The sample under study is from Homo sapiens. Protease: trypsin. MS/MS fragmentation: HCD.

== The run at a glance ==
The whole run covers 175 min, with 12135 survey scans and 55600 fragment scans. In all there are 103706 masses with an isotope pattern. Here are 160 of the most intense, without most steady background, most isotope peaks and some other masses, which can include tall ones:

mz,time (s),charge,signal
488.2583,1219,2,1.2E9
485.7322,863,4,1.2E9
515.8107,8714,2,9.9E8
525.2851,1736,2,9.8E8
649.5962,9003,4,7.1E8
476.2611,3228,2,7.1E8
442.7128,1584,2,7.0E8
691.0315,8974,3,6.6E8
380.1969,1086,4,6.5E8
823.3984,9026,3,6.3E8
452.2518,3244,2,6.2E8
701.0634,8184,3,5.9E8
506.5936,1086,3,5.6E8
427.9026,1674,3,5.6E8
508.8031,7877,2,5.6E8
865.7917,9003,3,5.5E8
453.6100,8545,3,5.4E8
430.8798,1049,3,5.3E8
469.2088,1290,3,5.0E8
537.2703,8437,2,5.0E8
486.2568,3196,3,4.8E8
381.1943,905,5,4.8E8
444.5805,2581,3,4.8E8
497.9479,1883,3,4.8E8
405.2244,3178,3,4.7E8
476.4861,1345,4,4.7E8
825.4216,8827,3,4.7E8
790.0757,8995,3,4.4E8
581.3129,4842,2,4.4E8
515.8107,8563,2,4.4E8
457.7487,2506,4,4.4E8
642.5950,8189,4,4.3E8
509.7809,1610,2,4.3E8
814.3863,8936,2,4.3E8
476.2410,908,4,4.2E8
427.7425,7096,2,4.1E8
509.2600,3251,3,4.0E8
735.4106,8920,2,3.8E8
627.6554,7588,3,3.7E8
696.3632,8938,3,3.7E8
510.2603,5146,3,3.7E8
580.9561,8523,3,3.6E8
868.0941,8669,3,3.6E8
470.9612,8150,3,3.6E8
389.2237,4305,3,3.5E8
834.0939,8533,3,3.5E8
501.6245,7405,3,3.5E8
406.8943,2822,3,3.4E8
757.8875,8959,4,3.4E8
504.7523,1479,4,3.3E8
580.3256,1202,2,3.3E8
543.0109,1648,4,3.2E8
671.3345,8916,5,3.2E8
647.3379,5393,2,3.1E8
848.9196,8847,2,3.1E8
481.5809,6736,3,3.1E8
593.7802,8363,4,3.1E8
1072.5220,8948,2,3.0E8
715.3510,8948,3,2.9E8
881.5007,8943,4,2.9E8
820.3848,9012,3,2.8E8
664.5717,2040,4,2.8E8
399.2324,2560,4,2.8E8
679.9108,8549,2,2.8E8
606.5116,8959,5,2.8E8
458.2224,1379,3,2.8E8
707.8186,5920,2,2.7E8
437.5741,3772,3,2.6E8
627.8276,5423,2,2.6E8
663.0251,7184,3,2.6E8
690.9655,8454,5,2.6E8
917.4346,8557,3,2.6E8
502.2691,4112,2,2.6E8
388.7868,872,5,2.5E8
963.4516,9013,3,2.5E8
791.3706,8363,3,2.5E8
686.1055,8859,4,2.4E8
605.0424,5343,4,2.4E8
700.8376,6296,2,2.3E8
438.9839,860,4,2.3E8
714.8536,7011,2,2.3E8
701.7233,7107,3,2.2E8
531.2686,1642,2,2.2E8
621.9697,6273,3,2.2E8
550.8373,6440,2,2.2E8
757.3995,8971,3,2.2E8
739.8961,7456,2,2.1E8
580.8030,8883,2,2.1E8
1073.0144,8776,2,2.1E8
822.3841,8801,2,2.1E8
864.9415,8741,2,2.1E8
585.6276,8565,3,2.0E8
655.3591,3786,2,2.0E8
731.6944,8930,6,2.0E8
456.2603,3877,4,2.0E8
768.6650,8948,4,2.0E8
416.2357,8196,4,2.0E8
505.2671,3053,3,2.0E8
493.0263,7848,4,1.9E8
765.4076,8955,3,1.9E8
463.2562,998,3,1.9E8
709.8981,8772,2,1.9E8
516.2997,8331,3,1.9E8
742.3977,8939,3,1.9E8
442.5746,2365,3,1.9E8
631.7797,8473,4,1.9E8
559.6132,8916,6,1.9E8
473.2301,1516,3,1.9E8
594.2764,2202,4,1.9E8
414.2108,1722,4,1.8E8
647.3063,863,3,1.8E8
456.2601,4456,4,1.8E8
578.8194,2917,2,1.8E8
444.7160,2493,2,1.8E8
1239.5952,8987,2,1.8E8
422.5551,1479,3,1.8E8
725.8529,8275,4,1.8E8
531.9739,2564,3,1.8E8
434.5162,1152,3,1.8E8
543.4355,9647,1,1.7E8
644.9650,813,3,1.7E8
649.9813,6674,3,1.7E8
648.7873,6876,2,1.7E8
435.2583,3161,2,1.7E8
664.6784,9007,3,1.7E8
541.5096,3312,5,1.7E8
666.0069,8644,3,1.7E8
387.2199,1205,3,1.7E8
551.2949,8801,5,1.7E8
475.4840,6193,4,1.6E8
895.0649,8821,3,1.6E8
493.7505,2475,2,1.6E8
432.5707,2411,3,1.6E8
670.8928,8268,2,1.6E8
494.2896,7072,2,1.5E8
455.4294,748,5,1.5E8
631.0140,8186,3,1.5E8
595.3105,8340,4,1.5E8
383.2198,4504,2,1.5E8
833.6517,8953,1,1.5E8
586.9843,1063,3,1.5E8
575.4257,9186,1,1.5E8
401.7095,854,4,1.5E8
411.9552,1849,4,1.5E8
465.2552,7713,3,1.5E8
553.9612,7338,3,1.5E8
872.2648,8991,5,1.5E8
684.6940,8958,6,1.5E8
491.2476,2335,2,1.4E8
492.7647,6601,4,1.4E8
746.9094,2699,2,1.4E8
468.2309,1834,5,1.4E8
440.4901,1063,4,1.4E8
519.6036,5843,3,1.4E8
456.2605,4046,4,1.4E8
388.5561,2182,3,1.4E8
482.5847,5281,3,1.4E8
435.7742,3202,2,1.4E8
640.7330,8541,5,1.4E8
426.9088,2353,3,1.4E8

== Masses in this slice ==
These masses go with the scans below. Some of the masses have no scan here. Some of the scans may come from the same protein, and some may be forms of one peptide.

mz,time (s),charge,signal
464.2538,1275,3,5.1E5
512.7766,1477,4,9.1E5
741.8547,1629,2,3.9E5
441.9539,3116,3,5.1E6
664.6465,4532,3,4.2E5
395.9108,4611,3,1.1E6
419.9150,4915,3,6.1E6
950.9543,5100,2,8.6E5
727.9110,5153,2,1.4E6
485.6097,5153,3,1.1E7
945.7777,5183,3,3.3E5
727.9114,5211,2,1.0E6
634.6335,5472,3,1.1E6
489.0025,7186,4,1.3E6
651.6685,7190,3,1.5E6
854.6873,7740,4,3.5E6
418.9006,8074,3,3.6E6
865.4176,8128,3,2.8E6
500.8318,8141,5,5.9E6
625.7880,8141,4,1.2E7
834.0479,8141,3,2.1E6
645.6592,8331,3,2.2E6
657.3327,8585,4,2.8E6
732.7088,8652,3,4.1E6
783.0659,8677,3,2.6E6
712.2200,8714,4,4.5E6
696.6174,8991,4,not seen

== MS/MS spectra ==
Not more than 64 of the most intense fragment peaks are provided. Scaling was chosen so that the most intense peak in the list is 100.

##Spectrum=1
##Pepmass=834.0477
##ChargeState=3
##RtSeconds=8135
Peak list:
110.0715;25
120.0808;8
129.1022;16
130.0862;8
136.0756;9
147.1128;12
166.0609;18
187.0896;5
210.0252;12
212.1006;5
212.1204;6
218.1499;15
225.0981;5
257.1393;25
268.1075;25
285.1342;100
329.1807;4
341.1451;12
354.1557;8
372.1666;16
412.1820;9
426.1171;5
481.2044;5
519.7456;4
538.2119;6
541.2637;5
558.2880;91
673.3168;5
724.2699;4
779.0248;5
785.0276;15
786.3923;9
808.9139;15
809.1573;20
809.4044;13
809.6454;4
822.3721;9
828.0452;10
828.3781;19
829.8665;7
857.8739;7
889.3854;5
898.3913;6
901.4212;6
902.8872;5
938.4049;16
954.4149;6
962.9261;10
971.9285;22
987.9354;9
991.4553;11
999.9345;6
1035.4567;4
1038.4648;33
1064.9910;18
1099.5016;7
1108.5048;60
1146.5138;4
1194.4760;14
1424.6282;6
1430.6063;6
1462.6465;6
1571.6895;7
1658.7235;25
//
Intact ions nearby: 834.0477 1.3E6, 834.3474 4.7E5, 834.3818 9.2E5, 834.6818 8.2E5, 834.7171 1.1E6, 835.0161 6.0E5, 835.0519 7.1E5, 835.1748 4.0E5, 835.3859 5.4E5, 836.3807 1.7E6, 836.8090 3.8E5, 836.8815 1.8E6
Putative peptide: FHSFGYAARDFYHDLDPNEAK
Confidence in the match: almost certain, 99%
Other contenders: none close
From: Heat shock 70 kDa protein 12A (HSPA12A, O43301)
Marked peaks: 110.0715 is imm. H; 120.0808 is imm. F; 129.1022 is y1-H2O; 130.0862 is y1-NH3; 136.0756 is imm. Y; 147.1128 is y1; 212.1006 is internal PN; 218.1499 is y2; 225.0981 is internal HS; 257.1393 is a2; 285.1342 is b2; 329.1807 is y3-H2O; 341.1451 is internal PNE; 354.1557 is b3-H2O; 372.1666 is b3; 412.1820 is internal PNEA; 481.2044 is internal HDLD; 519.7456 is y9++; 541.2637 is y5-NH3; 558.2880 is y5; 673.3168 is y6; 785.0276 is y20+++; 786.3923 is y7; 828.0452 is precursor-H2O+++; 828.3781 is precursor-NH3+++; 857.8739 is b14++; 901.4212 is y8; 971.9285 is b16++; 991.4553 is y17++; 1064.9910 is y18++; 1099.5016 is y19-H2O++; 1108.5048 is y19++; 1462.6465 is b12

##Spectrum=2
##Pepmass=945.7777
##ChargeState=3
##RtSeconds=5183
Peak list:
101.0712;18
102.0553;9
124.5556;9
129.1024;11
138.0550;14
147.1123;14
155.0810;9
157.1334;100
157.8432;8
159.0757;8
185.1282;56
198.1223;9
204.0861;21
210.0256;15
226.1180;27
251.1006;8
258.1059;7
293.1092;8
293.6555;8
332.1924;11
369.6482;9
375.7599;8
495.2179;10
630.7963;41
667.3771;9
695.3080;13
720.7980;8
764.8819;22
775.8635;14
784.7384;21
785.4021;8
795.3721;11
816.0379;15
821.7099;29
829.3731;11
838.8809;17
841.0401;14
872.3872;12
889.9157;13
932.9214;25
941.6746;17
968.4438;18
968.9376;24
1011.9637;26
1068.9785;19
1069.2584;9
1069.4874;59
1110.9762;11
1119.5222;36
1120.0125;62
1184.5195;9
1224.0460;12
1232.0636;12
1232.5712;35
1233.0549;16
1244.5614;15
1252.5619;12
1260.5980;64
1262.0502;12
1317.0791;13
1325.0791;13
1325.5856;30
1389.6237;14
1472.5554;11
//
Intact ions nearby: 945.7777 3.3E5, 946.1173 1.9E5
Putative peptide: AIEGPQTNSASTSSLEPC[Carbamidomethyl]NQRSWNAK at M+2
Confidence in the match: highly likely, 95%
Other contenders: none close
From: A-kinase anchor protein 6 (AKAP6, Q13023)
Marked peaks: 101.0712 is imm. Q; 102.0553 is imm. E; 129.1024 is y1-H2O; 147.1123 is y1; 155.0810 is internal GP; 157.1334 is a2; 159.0757 is internal SA; 185.1282 is b2; 198.1223 is internal PQ-CO; 226.1180 is internal PQ; 332.1924 is y3; 630.7963 is y10++; 695.3080 is y11++; 795.3721 is y13++; 838.8809 is y14++; 932.9214 is y16++; 968.4438 is y17++; 968.9376 is y17++ iso1; 1011.9637 is y18++; 1068.9785 is y19++; 1069.4874 is y19++ iso1; 1110.9762 is y20-NH3++; 1119.5222 is y20++; 1232.0636 is y22++; 1232.5712 is y22++ iso1; 1244.5614 is b13; 1260.5980 is y10; 1325.0791 is y24++; 1325.5856 is y24++ iso1; 1389.6237 is y11

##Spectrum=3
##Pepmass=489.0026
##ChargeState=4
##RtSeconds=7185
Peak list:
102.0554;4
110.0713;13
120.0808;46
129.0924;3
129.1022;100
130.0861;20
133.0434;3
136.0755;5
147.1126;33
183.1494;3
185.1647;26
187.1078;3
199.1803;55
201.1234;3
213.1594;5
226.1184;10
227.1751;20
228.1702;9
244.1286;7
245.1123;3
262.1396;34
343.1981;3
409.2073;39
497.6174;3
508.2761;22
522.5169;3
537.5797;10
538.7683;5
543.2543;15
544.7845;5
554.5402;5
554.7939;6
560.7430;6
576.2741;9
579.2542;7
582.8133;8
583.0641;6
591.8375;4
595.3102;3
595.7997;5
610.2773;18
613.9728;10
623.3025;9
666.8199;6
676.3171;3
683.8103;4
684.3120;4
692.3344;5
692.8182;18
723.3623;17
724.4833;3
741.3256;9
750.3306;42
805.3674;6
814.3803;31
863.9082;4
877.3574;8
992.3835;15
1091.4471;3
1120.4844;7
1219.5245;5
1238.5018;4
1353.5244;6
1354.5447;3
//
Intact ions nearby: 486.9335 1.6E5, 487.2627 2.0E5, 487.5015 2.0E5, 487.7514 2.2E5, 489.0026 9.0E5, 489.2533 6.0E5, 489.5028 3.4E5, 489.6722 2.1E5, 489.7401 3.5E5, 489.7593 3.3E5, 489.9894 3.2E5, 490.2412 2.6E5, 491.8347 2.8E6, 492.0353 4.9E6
Putative peptide: LLVKDGTRWC[Carbamidomethyl]TDVFDK
Confidence in the match: almost certain, 99%
Other contenders: none close
From: Heat shock 70 kDa protein 12A (HSPA12A, O43301)
Marked peaks: 120.0808 is imm. F; 129.1022 is y1-H2O; 130.0861 is y1-NH3; 133.0434 is imm. C(cam); 147.1126 is y1; 185.1647 is internal LV-CO; 199.1803 is a2; 213.1594 is internal LV; 227.1751 is b2; 228.1702 is internal VK; 244.1286 is y2-H2O; 245.1123 is y2-NH3; 262.1396 is y2; 343.1981 is internal VKD; 409.2073 is y3; 508.2761 is y4; 543.2543 is y13+++; 576.2741 is y14+++; 613.9728 is y15+++; 623.3025 is y5; 683.8103 is y11-H2O++; 684.3120 is y11-H2O++ iso1; 692.8182 is y11++; 723.3623 is b12++; 741.3256 is y12-H2O++; 750.3306 is y12++; 805.3674 is y13-H2O++; 814.3803 is y13++; 863.9082 is y14++

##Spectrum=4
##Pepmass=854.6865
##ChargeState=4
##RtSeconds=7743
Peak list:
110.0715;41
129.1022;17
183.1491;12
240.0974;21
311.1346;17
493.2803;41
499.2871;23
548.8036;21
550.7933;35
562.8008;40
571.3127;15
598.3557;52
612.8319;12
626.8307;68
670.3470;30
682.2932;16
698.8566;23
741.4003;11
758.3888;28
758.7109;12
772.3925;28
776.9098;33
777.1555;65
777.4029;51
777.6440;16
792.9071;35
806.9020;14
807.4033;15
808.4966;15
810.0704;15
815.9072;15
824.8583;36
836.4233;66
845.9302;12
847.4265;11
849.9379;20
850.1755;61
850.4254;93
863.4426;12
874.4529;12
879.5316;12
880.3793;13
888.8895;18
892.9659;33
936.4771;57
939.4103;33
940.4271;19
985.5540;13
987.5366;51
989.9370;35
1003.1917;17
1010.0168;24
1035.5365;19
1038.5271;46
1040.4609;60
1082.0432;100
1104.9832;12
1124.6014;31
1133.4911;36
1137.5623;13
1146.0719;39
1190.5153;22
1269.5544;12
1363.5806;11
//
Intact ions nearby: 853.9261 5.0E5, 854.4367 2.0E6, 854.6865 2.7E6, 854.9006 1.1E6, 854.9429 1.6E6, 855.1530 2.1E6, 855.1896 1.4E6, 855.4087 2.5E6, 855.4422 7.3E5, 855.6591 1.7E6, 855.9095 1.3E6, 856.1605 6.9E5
Putative peptide: no confident match

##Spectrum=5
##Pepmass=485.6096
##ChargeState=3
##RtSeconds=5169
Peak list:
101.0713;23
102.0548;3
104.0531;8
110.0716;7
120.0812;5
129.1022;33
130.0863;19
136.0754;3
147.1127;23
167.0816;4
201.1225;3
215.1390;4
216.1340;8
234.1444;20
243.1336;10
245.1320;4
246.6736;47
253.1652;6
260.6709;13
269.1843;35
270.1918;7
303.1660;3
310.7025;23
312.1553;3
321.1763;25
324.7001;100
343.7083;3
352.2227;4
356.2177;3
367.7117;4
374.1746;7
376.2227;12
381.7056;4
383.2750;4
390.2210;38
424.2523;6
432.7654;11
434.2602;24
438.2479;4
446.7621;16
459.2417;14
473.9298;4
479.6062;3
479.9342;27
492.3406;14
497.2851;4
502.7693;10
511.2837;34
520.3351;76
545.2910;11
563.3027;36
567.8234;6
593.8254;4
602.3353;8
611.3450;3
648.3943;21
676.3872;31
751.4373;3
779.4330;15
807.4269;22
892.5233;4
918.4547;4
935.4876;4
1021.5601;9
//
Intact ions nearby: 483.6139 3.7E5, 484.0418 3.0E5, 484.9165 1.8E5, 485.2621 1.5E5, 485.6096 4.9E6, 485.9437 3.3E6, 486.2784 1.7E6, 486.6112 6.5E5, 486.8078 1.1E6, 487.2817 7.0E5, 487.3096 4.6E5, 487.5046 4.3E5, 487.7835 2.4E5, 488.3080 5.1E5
Putative peptide: LRLHQMIELSSK
Confidence in the match: almost certain, 99%
Other contenders: none close
From: Heat shock 70 kDa protein 12A (HSPA12A, O43301)
Marked peaks: 101.0713 is imm. Q; 102.0548 is imm. E; 104.0531 is imm. M; 110.0716 is imm. H; 129.1022 is y1-H2O; 130.0863 is y1-NH3; 147.1127 is y1; 201.1225 is internal LS; 215.1390 is internal IE-CO; 216.1340 is y2-H2O; 234.1444 is y2; 243.1336 is internal IE; 245.1320 is internal MI; 253.1652 is b2-NH3; 260.6709 is b4++; 270.1918 is b2; 303.1660 is y3-H2O; 321.1763 is y3; 324.7001 is b5++; 356.2177 is internal IEL; 374.1746 is internal MIE; 381.7056 is b6-NH3++; 383.2750 is b3; 390.2210 is b6++; 434.2602 is y4; 438.2479 is b7-NH3++; 446.7621 is b7++; 459.2417 is y8-H2O++; 479.6062 is precursor-H2O+++; 479.9342 is precursor-NH3+++; 492.3406 is a4; 502.7693 is b8-NH3++; 511.2837 is b8++; 520.3351 is b4; 545.2910 is y5-H2O; 563.3027 is y5; 567.8234 is b9++; 602.3353 is b10-H2O++; 611.3450 is b10++; 648.3943 is b5; 676.3872 is y6; 751.4373 is a6; 779.4330 is b6; 807.4269 is y7; 892.5233 is b7; 918.4547 is y8-NH3; 935.4876 is y8; 1021.5601 is b8

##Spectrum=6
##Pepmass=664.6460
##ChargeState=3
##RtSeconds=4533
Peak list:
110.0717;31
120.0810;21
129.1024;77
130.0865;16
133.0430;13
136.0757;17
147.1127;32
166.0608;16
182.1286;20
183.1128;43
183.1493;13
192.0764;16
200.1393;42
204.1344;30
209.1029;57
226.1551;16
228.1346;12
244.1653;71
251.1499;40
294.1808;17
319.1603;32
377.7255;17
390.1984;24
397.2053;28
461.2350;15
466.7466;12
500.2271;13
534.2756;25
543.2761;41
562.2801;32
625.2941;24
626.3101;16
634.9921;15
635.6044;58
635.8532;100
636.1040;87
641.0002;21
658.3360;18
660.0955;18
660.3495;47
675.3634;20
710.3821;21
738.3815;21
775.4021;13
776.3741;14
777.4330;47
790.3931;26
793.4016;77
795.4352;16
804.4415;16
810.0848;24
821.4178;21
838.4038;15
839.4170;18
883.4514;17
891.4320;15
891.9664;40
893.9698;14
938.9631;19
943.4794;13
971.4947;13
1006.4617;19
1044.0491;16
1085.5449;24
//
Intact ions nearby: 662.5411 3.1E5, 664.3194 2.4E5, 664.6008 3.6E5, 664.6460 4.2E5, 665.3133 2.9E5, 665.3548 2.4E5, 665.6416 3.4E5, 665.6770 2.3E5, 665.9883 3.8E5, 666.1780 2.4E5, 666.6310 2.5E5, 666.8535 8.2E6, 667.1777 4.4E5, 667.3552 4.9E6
Putative peptide: LHTTGDLTM[Oxidation]DTDLTAAN[Deamidated]GK
Confidence in the match: almost certain, 99%
Other contenders: none close
From: Heat shock 70 kDa protein 12A (HSPA12A, O43301)
Marked peaks: 110.0717 is imm. H; 129.1024 is y1-H2O; 130.0865 is y1-NH3; 147.1127 is y1; 204.1344 is y2; 251.1499 is b2; 319.1603 is y3; 390.1984 is y4; 461.2350 is y5; 562.2801 is y6; 625.2941 is b6; 658.3360 is y7-NH3; 675.3634 is y7; 710.3821 is a7; 738.3815 is b7; 790.3931 is y8; 821.4178 is b8-H2O; 839.4170 is b8; 891.4320 is y9; 1006.4617 is y10

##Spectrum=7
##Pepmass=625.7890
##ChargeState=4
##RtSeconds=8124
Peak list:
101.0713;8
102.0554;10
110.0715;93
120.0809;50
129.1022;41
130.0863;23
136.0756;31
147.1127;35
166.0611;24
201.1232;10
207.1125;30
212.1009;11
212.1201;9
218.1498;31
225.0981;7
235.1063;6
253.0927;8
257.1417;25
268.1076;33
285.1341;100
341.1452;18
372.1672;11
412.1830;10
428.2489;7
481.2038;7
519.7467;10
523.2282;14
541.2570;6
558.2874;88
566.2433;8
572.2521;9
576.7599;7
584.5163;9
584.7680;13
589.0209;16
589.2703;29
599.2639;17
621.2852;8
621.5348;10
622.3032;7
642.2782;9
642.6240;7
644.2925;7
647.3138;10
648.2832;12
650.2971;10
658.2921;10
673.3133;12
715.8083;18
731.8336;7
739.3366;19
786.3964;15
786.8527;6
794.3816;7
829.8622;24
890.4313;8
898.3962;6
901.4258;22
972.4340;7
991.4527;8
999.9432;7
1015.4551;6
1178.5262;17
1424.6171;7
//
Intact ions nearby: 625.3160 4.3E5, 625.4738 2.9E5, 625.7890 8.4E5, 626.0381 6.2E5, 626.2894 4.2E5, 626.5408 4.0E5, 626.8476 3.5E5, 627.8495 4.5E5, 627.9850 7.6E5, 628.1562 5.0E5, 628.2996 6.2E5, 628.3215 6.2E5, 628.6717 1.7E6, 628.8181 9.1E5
Same neutral mass as scan 1, in a different charge state and at about the same time. Recurring here: that scan's y1, y2, y5, y6, y7, y8, y9++ and y17++.
Putative peptide: FHSFGYAARDFYHDLDPNEAK
Confidence in the match: almost certain, 99%
Other contenders: none close
From: Heat shock 70 kDa protein 12A (HSPA12A, O43301)
Marked peaks: 102.0554 is imm. E; 110.0715 is imm. H; 120.0809 is imm. F; 129.1022 is y1-H2O; 130.0863 is y1-NH3; 136.0756 is imm. Y; 147.1127 is y1; 201.1232 is y2-NH3; 207.1125 is internal SF-CO; 212.1009 is internal PN; 218.1498 is y2; 225.0981 is internal HS; 235.1063 is internal SF; 253.0927 is internal HD; 257.1417 is a2; 285.1341 is b2; 341.1452 is internal PNE; 372.1672 is b3; 412.1830 is internal PNEA; 481.2038 is internal HDLD; 519.7467 is y9++; 541.2570 is y5-NH3; 558.2874 is y5; 572.2521 is b14+++; 576.7599 is b10++; 589.0209 is y20++++; 589.2703 is y20++++ iso1; 621.2852 is precursor-H2O++++; 621.5348 is precursor-NH3++++; 648.2832 is b16+++; 650.2971 is b11++; 673.3133 is y6; 731.8336 is b12++; 739.3366 is y19+++; 786.3964 is y7; 901.4258 is y8; 991.4527 is y17++

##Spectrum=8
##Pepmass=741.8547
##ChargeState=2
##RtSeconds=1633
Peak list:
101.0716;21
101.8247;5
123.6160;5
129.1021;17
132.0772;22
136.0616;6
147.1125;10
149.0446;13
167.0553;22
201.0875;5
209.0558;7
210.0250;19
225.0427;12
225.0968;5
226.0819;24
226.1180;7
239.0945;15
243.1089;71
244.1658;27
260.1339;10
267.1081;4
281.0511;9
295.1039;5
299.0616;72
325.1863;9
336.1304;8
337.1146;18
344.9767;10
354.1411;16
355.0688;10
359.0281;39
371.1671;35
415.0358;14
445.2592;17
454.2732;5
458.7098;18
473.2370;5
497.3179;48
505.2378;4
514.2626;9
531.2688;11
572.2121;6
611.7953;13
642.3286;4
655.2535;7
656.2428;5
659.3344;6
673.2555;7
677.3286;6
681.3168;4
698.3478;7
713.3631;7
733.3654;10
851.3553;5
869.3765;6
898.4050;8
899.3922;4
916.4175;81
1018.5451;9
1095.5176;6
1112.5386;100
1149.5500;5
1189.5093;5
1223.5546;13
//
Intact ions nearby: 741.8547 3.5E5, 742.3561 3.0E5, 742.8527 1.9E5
Putative peptide: NQQPVPC[Carbamidomethyl]ENATPK
Confidence in the match: almost certain, 99%
Other contenders: none close
From: A-kinase anchor protein 6 (AKAP6, Q13023)
Marked peaks: 101.0716 is imm. Q; 129.1021 is y1-H2O; 147.1125 is y1; 225.0968 is b2-H2O; 226.0819 is b2-NH3; 226.1180 is internal QP; 243.1089 is b2; 244.1658 is y2; 325.1863 is internal QPV; 354.1411 is b3-NH3; 371.1671 is b3; 458.7098 is y8++; 572.2121 is internal PC[Carbamidomethyl]ENA; 611.7953 is y11-H2O++; 659.3344 is y6; 673.2555 is internal PC[Carbamidomethyl]ENAT; 898.4050 is y8-H2O; 899.3922 is y8-NH3; 916.4175 is y8; 1095.5176 is y10-NH3; 1112.5386 is y10

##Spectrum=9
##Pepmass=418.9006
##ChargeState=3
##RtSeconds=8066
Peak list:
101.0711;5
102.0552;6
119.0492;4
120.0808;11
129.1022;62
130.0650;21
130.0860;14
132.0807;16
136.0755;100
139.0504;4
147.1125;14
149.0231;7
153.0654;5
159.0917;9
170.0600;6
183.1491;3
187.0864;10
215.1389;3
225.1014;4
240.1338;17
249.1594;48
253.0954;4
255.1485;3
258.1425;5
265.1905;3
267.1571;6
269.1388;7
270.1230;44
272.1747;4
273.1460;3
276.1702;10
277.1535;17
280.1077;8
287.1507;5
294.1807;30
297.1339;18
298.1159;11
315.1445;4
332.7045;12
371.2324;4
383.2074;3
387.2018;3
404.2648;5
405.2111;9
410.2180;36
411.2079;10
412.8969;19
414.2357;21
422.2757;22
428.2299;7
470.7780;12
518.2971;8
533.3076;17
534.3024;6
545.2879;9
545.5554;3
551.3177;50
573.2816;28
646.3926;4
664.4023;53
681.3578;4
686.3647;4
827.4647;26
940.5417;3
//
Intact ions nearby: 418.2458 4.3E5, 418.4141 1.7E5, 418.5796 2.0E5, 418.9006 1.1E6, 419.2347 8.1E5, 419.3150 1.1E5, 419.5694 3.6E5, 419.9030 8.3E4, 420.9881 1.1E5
Putative peptide: QWLYLEKFK
Confidence in the match: almost certain, 99%
Other contenders: none close
From: Heat shock 70 kDa protein 12A (HSPA12A, O43301)
Marked peaks: 101.0711 is a1; 102.0552 is imm. E; 120.0808 is imm. F; 129.1022 is y1-H2O; 130.0860 is y1-NH3; 136.0755 is imm. Y; 147.1125 is y1; 159.0917 is imm. W; 240.1338 is internal EK-H2O; 258.1425 is internal EK; 267.1571 is y4-H2O++; 276.1702 is y2-H2O; 277.1535 is y2-NH3; 287.1507 is a2; 294.1807 is y2; 297.1339 is b2-H2O; 298.1159 is b2-NH3; 315.1445 is b2; 332.7045 is y5++; 387.2018 is internal EKF-H2O; 404.2648 is y3-H2O; 405.2111 is internal EKF; 410.2180 is b3-H2O; 412.8969 is precursor-H2O+++; 414.2357 is y6++; 422.2757 is y3; 428.2299 is b3; 470.7780 is y7++; 518.2971 is internal LEKF; 533.3076 is y4-H2O; 551.3177 is y4; 573.2816 is b4-H2O; 646.3926 is y5-H2O; 664.4023 is y5; 686.3647 is b5-H2O; 827.4647 is y6; 940.5417 is y7

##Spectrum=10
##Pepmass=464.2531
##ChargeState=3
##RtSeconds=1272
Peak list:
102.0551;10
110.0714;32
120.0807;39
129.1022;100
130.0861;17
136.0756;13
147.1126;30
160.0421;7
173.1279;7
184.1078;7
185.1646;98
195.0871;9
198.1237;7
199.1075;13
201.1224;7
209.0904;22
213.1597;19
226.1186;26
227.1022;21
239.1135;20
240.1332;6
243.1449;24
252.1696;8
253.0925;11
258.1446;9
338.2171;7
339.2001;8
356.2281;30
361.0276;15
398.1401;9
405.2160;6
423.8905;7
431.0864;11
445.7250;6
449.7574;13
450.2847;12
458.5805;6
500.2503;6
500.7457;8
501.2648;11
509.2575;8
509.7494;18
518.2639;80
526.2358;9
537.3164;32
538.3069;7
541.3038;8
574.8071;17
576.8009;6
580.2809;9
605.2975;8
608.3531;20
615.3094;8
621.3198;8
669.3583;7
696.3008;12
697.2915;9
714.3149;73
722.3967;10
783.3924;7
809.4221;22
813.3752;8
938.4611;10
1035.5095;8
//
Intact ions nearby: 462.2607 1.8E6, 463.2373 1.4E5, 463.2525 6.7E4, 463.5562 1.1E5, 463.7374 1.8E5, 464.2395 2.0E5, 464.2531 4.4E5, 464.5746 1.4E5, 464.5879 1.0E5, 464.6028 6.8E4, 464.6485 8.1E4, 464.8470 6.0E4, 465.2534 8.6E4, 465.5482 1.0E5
Putative peptide: NKIPESNASFRK
Confidence in the match: almost certain, 99%
Other contenders: none close
From: A-kinase anchor protein 6 (AKAP6, Q13023)
Marked peaks: 102.0551 is imm. E; 120.0807 is imm. F; 129.1022 is y1-H2O; 130.0861 is y1-NH3; 147.1126 is y1; 226.1186 is b2-NH3; 243.1449 is b2; 338.2171 is b3-H2O; 339.2001 is b3-NH3; 356.2281 is b3; 405.2160 is y7++; 450.2847 is y3; 458.5805 is precursor-NH3+++; 509.2575 is y9-H2O++; 509.7494 is y9-NH3++; 518.2639 is y9++; 537.3164 is y4; 574.8071 is y10++; 608.3531 is y5; 669.3583 is b6; 722.3967 is y6; 783.3924 is b7; 809.4221 is y7; 938.4611 is y8; 1035.5095 is y9

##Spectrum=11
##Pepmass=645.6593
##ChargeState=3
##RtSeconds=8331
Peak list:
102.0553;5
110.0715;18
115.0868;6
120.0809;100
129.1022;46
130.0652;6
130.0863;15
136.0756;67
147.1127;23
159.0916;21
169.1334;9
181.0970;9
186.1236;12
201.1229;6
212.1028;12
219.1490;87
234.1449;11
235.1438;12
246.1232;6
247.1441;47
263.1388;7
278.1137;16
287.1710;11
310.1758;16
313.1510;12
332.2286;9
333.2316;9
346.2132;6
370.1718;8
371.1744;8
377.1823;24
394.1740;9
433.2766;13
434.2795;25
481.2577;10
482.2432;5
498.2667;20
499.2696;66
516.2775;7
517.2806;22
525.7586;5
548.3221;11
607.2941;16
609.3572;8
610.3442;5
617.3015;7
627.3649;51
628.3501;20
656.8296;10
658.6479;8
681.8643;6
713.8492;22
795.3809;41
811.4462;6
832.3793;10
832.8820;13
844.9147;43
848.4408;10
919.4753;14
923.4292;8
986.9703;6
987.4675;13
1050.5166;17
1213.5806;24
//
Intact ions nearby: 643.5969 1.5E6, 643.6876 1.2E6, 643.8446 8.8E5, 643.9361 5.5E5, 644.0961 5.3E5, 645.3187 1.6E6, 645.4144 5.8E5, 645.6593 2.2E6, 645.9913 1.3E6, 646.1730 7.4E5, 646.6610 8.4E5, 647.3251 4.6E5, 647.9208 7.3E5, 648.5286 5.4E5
Putative peptide: FVVYNVYMAGRQLC[Carbamidomethyl]SK
Confidence in the match: almost certain, 99%
Other contenders: none close
From: Sorting nexin-27 (SNX27, Q96L92)
Marked peaks: 120.0809 is imm. F; 129.1022 is y1-H2O; 130.0863 is y1-NH3; 136.0756 is imm. Y; 147.1127 is y1; 219.1490 is a2; 234.1449 is y2; 235.1438 is internal VY-CO; 247.1441 is b2; 263.1388 is internal VY; 278.1137 is internal YN; 346.2132 is b3; 377.1823 is internal VYN; 394.1740 is y3; 525.7586 is y9++; 607.2941 is y10++; 617.3015 is y5-H2O; 656.8296 is y11++; 713.8492 is y12++; 795.3809 is y13++; 844.9147 is y14++; 848.4408 is y7; 919.4753 is y8; 1050.5166 is y9; 1213.5806 is y10

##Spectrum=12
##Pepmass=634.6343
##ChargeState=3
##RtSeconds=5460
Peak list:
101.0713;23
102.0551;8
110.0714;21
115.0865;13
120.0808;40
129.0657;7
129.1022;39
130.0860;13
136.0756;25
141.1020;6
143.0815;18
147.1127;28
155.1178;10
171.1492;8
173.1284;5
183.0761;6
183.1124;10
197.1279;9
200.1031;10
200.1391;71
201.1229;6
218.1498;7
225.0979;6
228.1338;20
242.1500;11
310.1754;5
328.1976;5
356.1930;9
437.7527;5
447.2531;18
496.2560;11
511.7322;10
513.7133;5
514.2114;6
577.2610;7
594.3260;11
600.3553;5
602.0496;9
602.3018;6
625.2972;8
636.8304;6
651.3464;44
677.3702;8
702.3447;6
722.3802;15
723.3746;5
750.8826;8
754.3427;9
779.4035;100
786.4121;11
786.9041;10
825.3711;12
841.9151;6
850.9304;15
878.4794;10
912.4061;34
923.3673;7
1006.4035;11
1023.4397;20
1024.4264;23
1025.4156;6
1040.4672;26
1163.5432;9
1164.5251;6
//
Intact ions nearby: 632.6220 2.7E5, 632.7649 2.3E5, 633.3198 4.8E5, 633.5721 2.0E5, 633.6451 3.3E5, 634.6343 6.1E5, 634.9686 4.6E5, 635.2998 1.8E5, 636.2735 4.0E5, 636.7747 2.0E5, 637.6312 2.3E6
Putative peptide: AAVN[Deamidated]GYSGSDTVGAGFTQAK
Confidence in the match: more likely than not, 80%
Other contenders: none close
From: Heat shock 70 kDa protein 12A (HSPA12A, O43301), if the peptide is right
Marked peaks: 101.0713 is imm. Q; 115.0865 is a2; 120.0808 is imm. F; 129.0657 is internal GA; 129.1022 is y1-H2O; 130.0860 is y1-NH3; 136.0756 is imm. Y; 143.0815 is b2; 147.1127 is y1; 200.1031 is internal QA; 200.1391 is y2-H2O; 201.1229 is y2-NH3; 218.1498 is y2; 228.1338 is internal VGA; 242.1500 is b3; 328.1976 is y3-H2O; 447.2531 is y4; 577.2610 is b6; 594.3260 is y5; 651.3464 is y6; 722.3802 is y7; 779.4035 is y8; 878.4794 is y9; 923.3673 is b10; 1006.4035 is b11-H2O; 1024.4264 is b11

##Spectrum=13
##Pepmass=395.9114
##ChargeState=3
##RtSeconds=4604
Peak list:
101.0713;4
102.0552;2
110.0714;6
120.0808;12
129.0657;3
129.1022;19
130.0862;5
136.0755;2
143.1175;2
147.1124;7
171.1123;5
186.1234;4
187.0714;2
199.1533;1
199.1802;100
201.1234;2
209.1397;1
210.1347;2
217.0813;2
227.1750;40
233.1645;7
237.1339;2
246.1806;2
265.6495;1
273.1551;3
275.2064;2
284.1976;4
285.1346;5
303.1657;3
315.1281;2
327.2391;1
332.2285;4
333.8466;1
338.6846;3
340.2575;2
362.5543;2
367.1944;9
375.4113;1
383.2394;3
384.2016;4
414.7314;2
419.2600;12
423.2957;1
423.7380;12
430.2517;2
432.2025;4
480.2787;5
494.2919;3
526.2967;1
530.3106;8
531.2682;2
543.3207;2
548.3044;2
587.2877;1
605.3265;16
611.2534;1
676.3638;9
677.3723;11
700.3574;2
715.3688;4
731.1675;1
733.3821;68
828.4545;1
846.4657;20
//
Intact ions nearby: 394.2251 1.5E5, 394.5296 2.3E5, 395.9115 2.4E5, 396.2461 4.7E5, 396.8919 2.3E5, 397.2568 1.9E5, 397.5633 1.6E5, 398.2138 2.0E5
Putative peptide: no confident match

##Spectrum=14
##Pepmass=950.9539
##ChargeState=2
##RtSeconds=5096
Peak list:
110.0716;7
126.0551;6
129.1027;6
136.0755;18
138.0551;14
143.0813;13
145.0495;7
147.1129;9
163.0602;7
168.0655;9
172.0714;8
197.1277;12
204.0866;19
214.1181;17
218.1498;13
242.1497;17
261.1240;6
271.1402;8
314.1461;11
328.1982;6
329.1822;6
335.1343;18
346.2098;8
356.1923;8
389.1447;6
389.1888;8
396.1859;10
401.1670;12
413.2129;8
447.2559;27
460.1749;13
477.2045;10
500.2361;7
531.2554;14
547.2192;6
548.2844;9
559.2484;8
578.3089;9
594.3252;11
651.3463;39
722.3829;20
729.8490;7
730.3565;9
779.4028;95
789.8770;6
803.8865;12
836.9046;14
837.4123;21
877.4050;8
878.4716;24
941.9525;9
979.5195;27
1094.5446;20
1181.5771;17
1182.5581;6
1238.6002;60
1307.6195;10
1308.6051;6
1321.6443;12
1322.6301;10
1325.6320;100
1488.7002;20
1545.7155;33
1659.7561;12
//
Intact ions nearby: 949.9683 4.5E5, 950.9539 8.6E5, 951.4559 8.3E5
Putative peptide: AAVNGYSGSDTVGAGFTQAK
Confidence in the match: almost certain, 99%
Other contenders: none close
From: Heat shock 70 kDa protein 12A (HSPA12A, O43301)
Marked peaks: 129.1027 is y1-H2O; 136.0755 is imm. Y; 143.0813 is b2; 147.1129 is y1; 172.0714 is internal NG; 214.1181 is internal VN; 218.1498 is y2; 242.1497 is b3; 271.1402 is internal VNG; 328.1982 is y3-H2O; 329.1822 is y3-NH3; 335.1343 is internal NGY; 346.2098 is y3; 356.1923 is b4; 396.1859 is b5-NH3; 413.2129 is b5; 447.2559 is y4; 559.2484 is b6-NH3; 594.3252 is y5; 651.3463 is y6; 722.3829 is y7; 779.4028 is y8; 878.4716 is y9; 941.9525 is precursor-H2O++; 979.5195 is y10; 1094.5446 is y11; 1181.5771 is y12; 1238.6002 is y13; 1307.6195 is y14-H2O; 1308.6051 is y14-NH3; 1325.6320 is y14; 1488.7002 is y15; 1545.7155 is y16; 1659.7561 is y17

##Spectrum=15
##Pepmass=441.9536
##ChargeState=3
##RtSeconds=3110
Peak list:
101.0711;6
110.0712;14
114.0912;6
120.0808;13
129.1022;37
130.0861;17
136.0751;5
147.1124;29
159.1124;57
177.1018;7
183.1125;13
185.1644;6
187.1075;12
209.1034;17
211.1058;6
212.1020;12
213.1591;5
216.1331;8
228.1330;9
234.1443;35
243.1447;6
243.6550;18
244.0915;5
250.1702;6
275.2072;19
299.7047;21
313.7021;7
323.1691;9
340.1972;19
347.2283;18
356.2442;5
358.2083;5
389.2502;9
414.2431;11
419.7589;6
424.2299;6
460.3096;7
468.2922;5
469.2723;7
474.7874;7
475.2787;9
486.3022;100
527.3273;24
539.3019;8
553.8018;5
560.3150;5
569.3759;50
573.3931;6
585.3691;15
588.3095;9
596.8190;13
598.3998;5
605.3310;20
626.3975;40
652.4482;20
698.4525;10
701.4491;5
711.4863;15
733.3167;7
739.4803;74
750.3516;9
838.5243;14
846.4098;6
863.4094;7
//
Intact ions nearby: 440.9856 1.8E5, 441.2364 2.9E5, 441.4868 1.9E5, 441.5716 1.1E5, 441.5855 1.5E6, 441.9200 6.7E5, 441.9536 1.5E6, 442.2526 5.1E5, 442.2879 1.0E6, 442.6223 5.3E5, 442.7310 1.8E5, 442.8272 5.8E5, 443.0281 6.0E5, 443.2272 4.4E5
Putative peptide: SVARIVLVPNKK
Confidence in the match: almost certain, 99%
Other contenders: none close
From: Sterol 26-hydroxylase, mitochondrial (CYP27A1, Q02318)
Marked peaks: 129.1022 is y1-H2O; 130.0861 is y1-NH3; 147.1124 is y1; 159.1124 is a2; 185.1644 is internal IV-CO; 187.1075 is b2; 212.1020 is internal PN; 213.1591 is internal IV; 243.1447 is internal NK; 243.6550 is y4++; 275.2072 is y2; 313.7021 is b6++; 340.1972 is internal PNK; 389.2502 is y3; 414.2431 is b4; 468.2922 is y4-H2O; 469.2723 is y4-NH3; 486.3022 is y4; 527.3273 is b5; 569.3759 is y10++; 585.3691 is y5; 598.3998 is a6; 626.3975 is b6; 698.4525 is y6; 711.4863 is a7; 739.4803 is b7
Likely co-fragmented peptide: LNEQHQLILSK, charge 3, m/z 441.59; its peaks: 228.1330 is b2; 234.1443 is y2; 347.2283 is y3; 460.3096 is y4; 573.3931 is y5; 701.4491 is y6; 750.3516 is b6

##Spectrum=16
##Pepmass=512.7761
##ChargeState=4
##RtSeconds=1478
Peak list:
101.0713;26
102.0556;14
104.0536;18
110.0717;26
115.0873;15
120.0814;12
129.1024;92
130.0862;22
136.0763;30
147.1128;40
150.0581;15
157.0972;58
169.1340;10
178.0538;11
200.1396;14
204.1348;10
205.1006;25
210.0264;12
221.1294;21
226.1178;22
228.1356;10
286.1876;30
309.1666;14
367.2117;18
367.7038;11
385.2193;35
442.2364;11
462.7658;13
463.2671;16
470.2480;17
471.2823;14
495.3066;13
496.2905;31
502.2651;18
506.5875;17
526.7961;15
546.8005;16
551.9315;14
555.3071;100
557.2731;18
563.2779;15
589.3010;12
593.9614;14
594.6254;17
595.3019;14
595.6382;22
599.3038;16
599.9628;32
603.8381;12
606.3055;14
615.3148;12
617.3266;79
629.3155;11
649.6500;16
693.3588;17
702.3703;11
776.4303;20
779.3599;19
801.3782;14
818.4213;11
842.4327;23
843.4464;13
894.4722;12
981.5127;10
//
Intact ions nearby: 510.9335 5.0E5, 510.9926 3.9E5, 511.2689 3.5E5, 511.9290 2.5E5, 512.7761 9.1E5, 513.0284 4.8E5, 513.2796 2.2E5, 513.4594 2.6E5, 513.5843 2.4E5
Putative peptide: KSPSRLSPAQGPPQPQSSAK
Confidence in the match: highly likely, 90%
Other contenders: none close
From: WD repeat-containing protein 91 (WDR91, A4D1P6)
Marked peaks: 101.0713 is imm. Q; 129.1024 is y1-H2O; 130.0862 is y1-NH3; 147.1128 is y1; 157.0972 is b3++; 200.1396 is y2-H2O; 309.1666 is y6++; 462.7658 is b9++; 470.2480 is y9++; 502.2651 is y5-H2O; 526.7961 is b10++; 555.3071 is b11++; 589.3010 is y12-H2O++; 603.8381 is b12++; 617.3266 is y6; 842.4327 is y8

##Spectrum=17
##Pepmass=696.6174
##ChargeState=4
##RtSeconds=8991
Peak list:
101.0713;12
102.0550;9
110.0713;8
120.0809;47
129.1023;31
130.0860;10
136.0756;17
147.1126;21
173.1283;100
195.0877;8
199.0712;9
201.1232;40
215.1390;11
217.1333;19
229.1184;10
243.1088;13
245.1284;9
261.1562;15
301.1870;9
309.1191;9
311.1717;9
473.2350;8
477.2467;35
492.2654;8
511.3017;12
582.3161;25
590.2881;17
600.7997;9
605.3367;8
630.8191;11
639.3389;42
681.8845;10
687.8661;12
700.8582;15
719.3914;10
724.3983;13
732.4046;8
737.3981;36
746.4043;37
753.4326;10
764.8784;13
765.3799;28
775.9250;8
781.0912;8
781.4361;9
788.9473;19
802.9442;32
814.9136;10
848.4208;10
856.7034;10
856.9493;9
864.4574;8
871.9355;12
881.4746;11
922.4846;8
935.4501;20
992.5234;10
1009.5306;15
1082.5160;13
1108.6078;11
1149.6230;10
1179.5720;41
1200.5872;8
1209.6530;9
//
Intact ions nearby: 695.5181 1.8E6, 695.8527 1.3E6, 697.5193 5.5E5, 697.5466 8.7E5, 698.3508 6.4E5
Putative peptide: RAAAPDRTNPLNITLPFSFIDYYK
Confidence in the match: highly likely, 90%
Other contenders: none close
From: Heat shock 70 kDa protein 12A (HSPA12A, O43301)
Marked peaks: 120.0809 is imm. F; 129.1023 is y1-H2O; 130.0860 is y1-NH3; 136.0756 is imm. Y; 147.1126 is y1; 311.1717 is internal AAAP; 473.2350 is y3; 477.2467 is b9++; 582.3161 is b11++; 590.2881 is y9++; 630.8191 is b12-NH3++; 639.3389 is b12++; 737.3981 is b14-H2O++; 746.4043 is b14++; 802.9442 is b15++; 848.4208 is y6; 935.4501 is y7; 1082.5160 is y8; 1179.5720 is y9

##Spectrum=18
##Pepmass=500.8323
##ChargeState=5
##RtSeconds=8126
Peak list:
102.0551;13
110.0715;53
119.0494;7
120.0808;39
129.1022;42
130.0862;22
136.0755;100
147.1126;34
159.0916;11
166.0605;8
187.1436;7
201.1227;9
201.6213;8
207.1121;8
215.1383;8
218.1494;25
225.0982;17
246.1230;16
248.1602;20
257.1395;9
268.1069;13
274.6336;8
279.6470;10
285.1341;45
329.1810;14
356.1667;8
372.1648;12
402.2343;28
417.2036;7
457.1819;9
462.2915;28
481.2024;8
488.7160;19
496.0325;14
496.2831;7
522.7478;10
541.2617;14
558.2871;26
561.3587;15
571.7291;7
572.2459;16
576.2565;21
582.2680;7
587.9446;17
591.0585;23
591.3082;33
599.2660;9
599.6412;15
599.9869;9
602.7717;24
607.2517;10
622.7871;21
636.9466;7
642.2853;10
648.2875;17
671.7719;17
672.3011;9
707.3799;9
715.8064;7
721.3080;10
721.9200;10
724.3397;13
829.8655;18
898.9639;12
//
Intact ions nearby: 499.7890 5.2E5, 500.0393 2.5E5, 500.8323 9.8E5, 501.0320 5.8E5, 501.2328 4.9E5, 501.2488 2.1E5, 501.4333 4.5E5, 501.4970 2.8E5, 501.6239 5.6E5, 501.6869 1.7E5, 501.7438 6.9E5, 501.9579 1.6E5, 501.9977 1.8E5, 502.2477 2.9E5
The same neutral mass as scan 7, at another charge and at about the same time. Shared peaks include that scan's b2, b3, b14+++, b16+++, y1, y2 and y5.
Putative peptide: FHSFGYAARDFYHDLDPNEAK
Confidence in the match: highly likely, 90%
Other contenders: none close
From: Heat shock 70 kDa protein 12A (HSPA12A, O43301)
Marked peaks: 102.0551 is imm. E; 110.0715 is imm. H; 120.0808 is imm. F; 129.1022 is y1-H2O; 130.0862 is y1-NH3; 136.0755 is imm. Y; 147.1126 is y1; 201.1227 is y2-NH3; 218.1494 is y2; 225.0982 is internal HS; 257.1395 is a2; 279.6470 is y5++; 285.1341 is b2; 329.1810 is y3-H2O; 372.1648 is b3; 481.2024 is internal HDLD; 541.2617 is y5-NH3; 558.2871 is y5; 572.2459 is b14+++; 576.2565 is b5; 582.2680 is internal RDFY; 587.9446 is y15+++; 648.2875 is b16+++; 721.3080 is b6-H2O

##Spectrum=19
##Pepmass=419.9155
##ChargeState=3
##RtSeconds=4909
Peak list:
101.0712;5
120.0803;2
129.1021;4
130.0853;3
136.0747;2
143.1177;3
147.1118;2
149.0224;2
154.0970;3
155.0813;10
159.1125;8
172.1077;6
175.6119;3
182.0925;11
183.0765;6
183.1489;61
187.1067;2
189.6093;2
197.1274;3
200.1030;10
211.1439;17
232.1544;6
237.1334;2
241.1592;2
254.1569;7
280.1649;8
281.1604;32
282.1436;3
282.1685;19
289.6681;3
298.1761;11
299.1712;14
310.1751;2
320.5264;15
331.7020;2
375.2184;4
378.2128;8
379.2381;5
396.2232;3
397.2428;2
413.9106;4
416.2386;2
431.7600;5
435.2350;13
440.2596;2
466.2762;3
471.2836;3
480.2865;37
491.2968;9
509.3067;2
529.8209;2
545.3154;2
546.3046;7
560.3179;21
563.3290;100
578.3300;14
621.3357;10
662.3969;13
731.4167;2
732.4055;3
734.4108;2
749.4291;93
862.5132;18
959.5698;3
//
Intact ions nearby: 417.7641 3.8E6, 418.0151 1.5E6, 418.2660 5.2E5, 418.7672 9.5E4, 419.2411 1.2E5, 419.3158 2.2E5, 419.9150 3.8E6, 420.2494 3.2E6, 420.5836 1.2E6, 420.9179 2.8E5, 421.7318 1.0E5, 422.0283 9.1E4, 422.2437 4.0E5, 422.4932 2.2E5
Putative peptide: QAVPISVPRYK
Confidence in the match: almost certain, 99%
Other contenders: none close
From: Sorting nexin-27 (SNX27, Q96L92)
Marked peaks: 101.0712 is a1; 129.1021 is y1-H2O; 130.0853 is y1-NH3; 136.0747 is imm. Y; 147.1118 is y1; 159.1125 is internal SV-CO; 172.1077 is a2; 182.0925 is b2-H2O; 183.0765 is b2-NH3; 183.1489 is internal PI-CO; 187.1067 is internal SV; 197.1274 is internal VP; 200.1030 is b2; 211.1439 is internal PI; 280.1649 is internal PIS-H2O; 281.1604 is b3-H2O; 282.1436 is b3-NH3; 282.1685 is y4++; 298.1761 is internal PIS; 299.1712 is b3; 310.1751 is y2; 320.5264 is y8+++; 331.7020 is y5++; 375.2184 is y6++; 378.2128 is b4-H2O; 396.2232 is b4; 397.2428 is internal VPIS; 413.9106 is precursor-H2O+++; 431.7600 is y7++; 440.2596 is internal SVPR; 466.2762 is y3; 471.2836 is y8-H2O++; 480.2865 is y8++; 491.2968 is b5-H2O; 509.3067 is b5; 529.8209 is y9++; 545.3154 is y4-H2O; 546.3046 is y4-NH3; 563.3290 is y4; 578.3300 is b6-H2O; 662.3969 is y5; 731.4167 is y6-H2O; 732.4055 is y6-NH3; 749.4291 is y6; 862.5132 is y7; 959.5698 is y8

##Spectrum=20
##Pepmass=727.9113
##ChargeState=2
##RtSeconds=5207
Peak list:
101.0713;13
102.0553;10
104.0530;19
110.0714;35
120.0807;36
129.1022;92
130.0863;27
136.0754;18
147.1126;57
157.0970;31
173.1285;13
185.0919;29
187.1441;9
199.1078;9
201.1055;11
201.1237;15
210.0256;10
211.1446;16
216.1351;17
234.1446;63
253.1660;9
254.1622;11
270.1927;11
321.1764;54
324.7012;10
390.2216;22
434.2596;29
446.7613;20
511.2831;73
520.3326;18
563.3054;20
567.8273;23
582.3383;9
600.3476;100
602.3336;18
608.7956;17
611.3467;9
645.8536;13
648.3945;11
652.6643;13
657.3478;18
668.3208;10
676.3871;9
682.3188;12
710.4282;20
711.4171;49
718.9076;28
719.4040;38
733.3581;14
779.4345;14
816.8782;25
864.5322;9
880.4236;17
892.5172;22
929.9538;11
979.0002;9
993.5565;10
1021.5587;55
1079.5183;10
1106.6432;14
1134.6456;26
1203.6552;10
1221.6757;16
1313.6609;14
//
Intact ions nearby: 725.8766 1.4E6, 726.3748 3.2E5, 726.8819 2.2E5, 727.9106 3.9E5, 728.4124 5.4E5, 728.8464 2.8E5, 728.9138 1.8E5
The same neutral mass as scan 5, in a different charge state. The peaks in common include scan 5's b9++, b10++, y1, y2, y3, y4, y5 and y6.
Putative peptide: LRLHQMIELSSK
Confidence in the match: almost certain, 99%
Other contenders: none close
From: Heat shock 70 kDa protein 12A (HSPA12A, O43301)
Marked peaks: 101.0713 is imm. Q; 102.0553 is imm. E; 104.0530 is imm. M; 110.0714 is imm. H; 129.1022 is y1-H2O; 130.0863 is y1-NH3; 147.1126 is y1; 173.1285 is internal LS-CO; 201.1237 is internal LS; 216.1351 is y2-H2O; 234.1446 is y2; 253.1660 is b2-NH3; 270.1927 is b2; 321.1764 is y3; 390.2216 is b6++; 434.2596 is y4; 446.7613 is b7++; 511.2831 is b8++; 520.3326 is b4; 563.3054 is y5; 567.8273 is b9++; 602.3336 is b10-H2O++; 611.3467 is b10++; 645.8536 is b11-H2O++; 648.3945 is b5; 676.3871 is y6; 718.9076 is precursor-H2O++; 719.4040 is precursor-NH3++; 779.4345 is b6; 892.5172 is b7; 1021.5587 is b8; 1106.6432 is a9; 1134.6456 is b9; 1203.6552 is b10-H2O; 1221.6757 is b10

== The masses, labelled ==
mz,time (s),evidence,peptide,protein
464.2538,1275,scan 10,NKIPESNASFRK,AKAP6
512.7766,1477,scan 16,KSPSRLSPAQGPPQPQSSAK,WDR91
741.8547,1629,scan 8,NQQPVPC[Carbamidomethyl]ENATPK,AKAP6
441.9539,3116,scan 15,SVARIVLVPNKK,CYP27A1
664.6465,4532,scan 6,LHTTGDLTM[Oxidation]DTDLTAAN[Deamidated]GK,HSPA12A
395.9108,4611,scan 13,unassigned,-
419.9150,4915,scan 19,QAVPISVPRYK,SNX27
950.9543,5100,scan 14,AAVNGYSGSDTVGAGFTQAK,HSPA12A
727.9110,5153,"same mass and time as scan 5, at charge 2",LRLHQMIELSSK,HSPA12A
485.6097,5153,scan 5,LRLHQMIELSSK,HSPA12A
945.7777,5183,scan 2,AIEGPQTNSASTSSLEPC[Carbamidomethyl]NQRSWNAK at M+2,AKAP6
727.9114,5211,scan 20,LRLHQMIELSSK,HSPA12A
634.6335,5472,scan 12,AAVN[Deamidated]GYSGSDTVGAGFTQAK (uncertain),"HSPA12A, if the peptide is right"
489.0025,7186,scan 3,LLVKDGTRWC[Carbamidomethyl]TDVFDK,HSPA12A
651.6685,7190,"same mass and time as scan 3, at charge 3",LLVKDGTRWC[Carbamidomethyl]TDVFDK,HSPA12A
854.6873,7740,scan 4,unassigned,-
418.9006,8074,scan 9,QWLYLEKFK,HSPA12A
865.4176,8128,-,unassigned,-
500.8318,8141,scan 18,FHSFGYAARDFYHDLDPNEAK,HSPA12A
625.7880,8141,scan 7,FHSFGYAARDFYHDLDPNEAK,HSPA12A
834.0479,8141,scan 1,FHSFGYAARDFYHDLDPNEAK,HSPA12A
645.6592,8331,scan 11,FVVYNVYMAGRQLC[Carbamidomethyl]SK,SNX27
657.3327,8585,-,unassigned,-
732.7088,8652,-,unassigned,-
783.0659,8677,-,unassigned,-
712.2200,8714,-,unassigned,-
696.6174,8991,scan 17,RAAAPDRTNPLNITLPFSFIDYYK,HSPA12A

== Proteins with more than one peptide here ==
- Scans 1, 3, 5, 6, 7, 9, 14, 17, 18 and 20: 7 peptides of Heat shock 70 kDa protein 12A (HSPA12A, O43301). These scans cover residues 111-140, 143-161, 249-280, 391-414 and 555-570 of its 675 residues. Scan 12 may belong here too.
- Scans 2, 8 and 10: 3 peptides of A-kinase anchor protein 6 (AKAP6, Q13023). These scans cover residues 358-370, 540-565 and 1709-1720 of its 2319 residues.
- Scans 11 and 19: 2 peptides of Sorting nexin-27 (SNX27, Q96L92). These scans cover residues 161-171 and 180-195 of its 541 residues.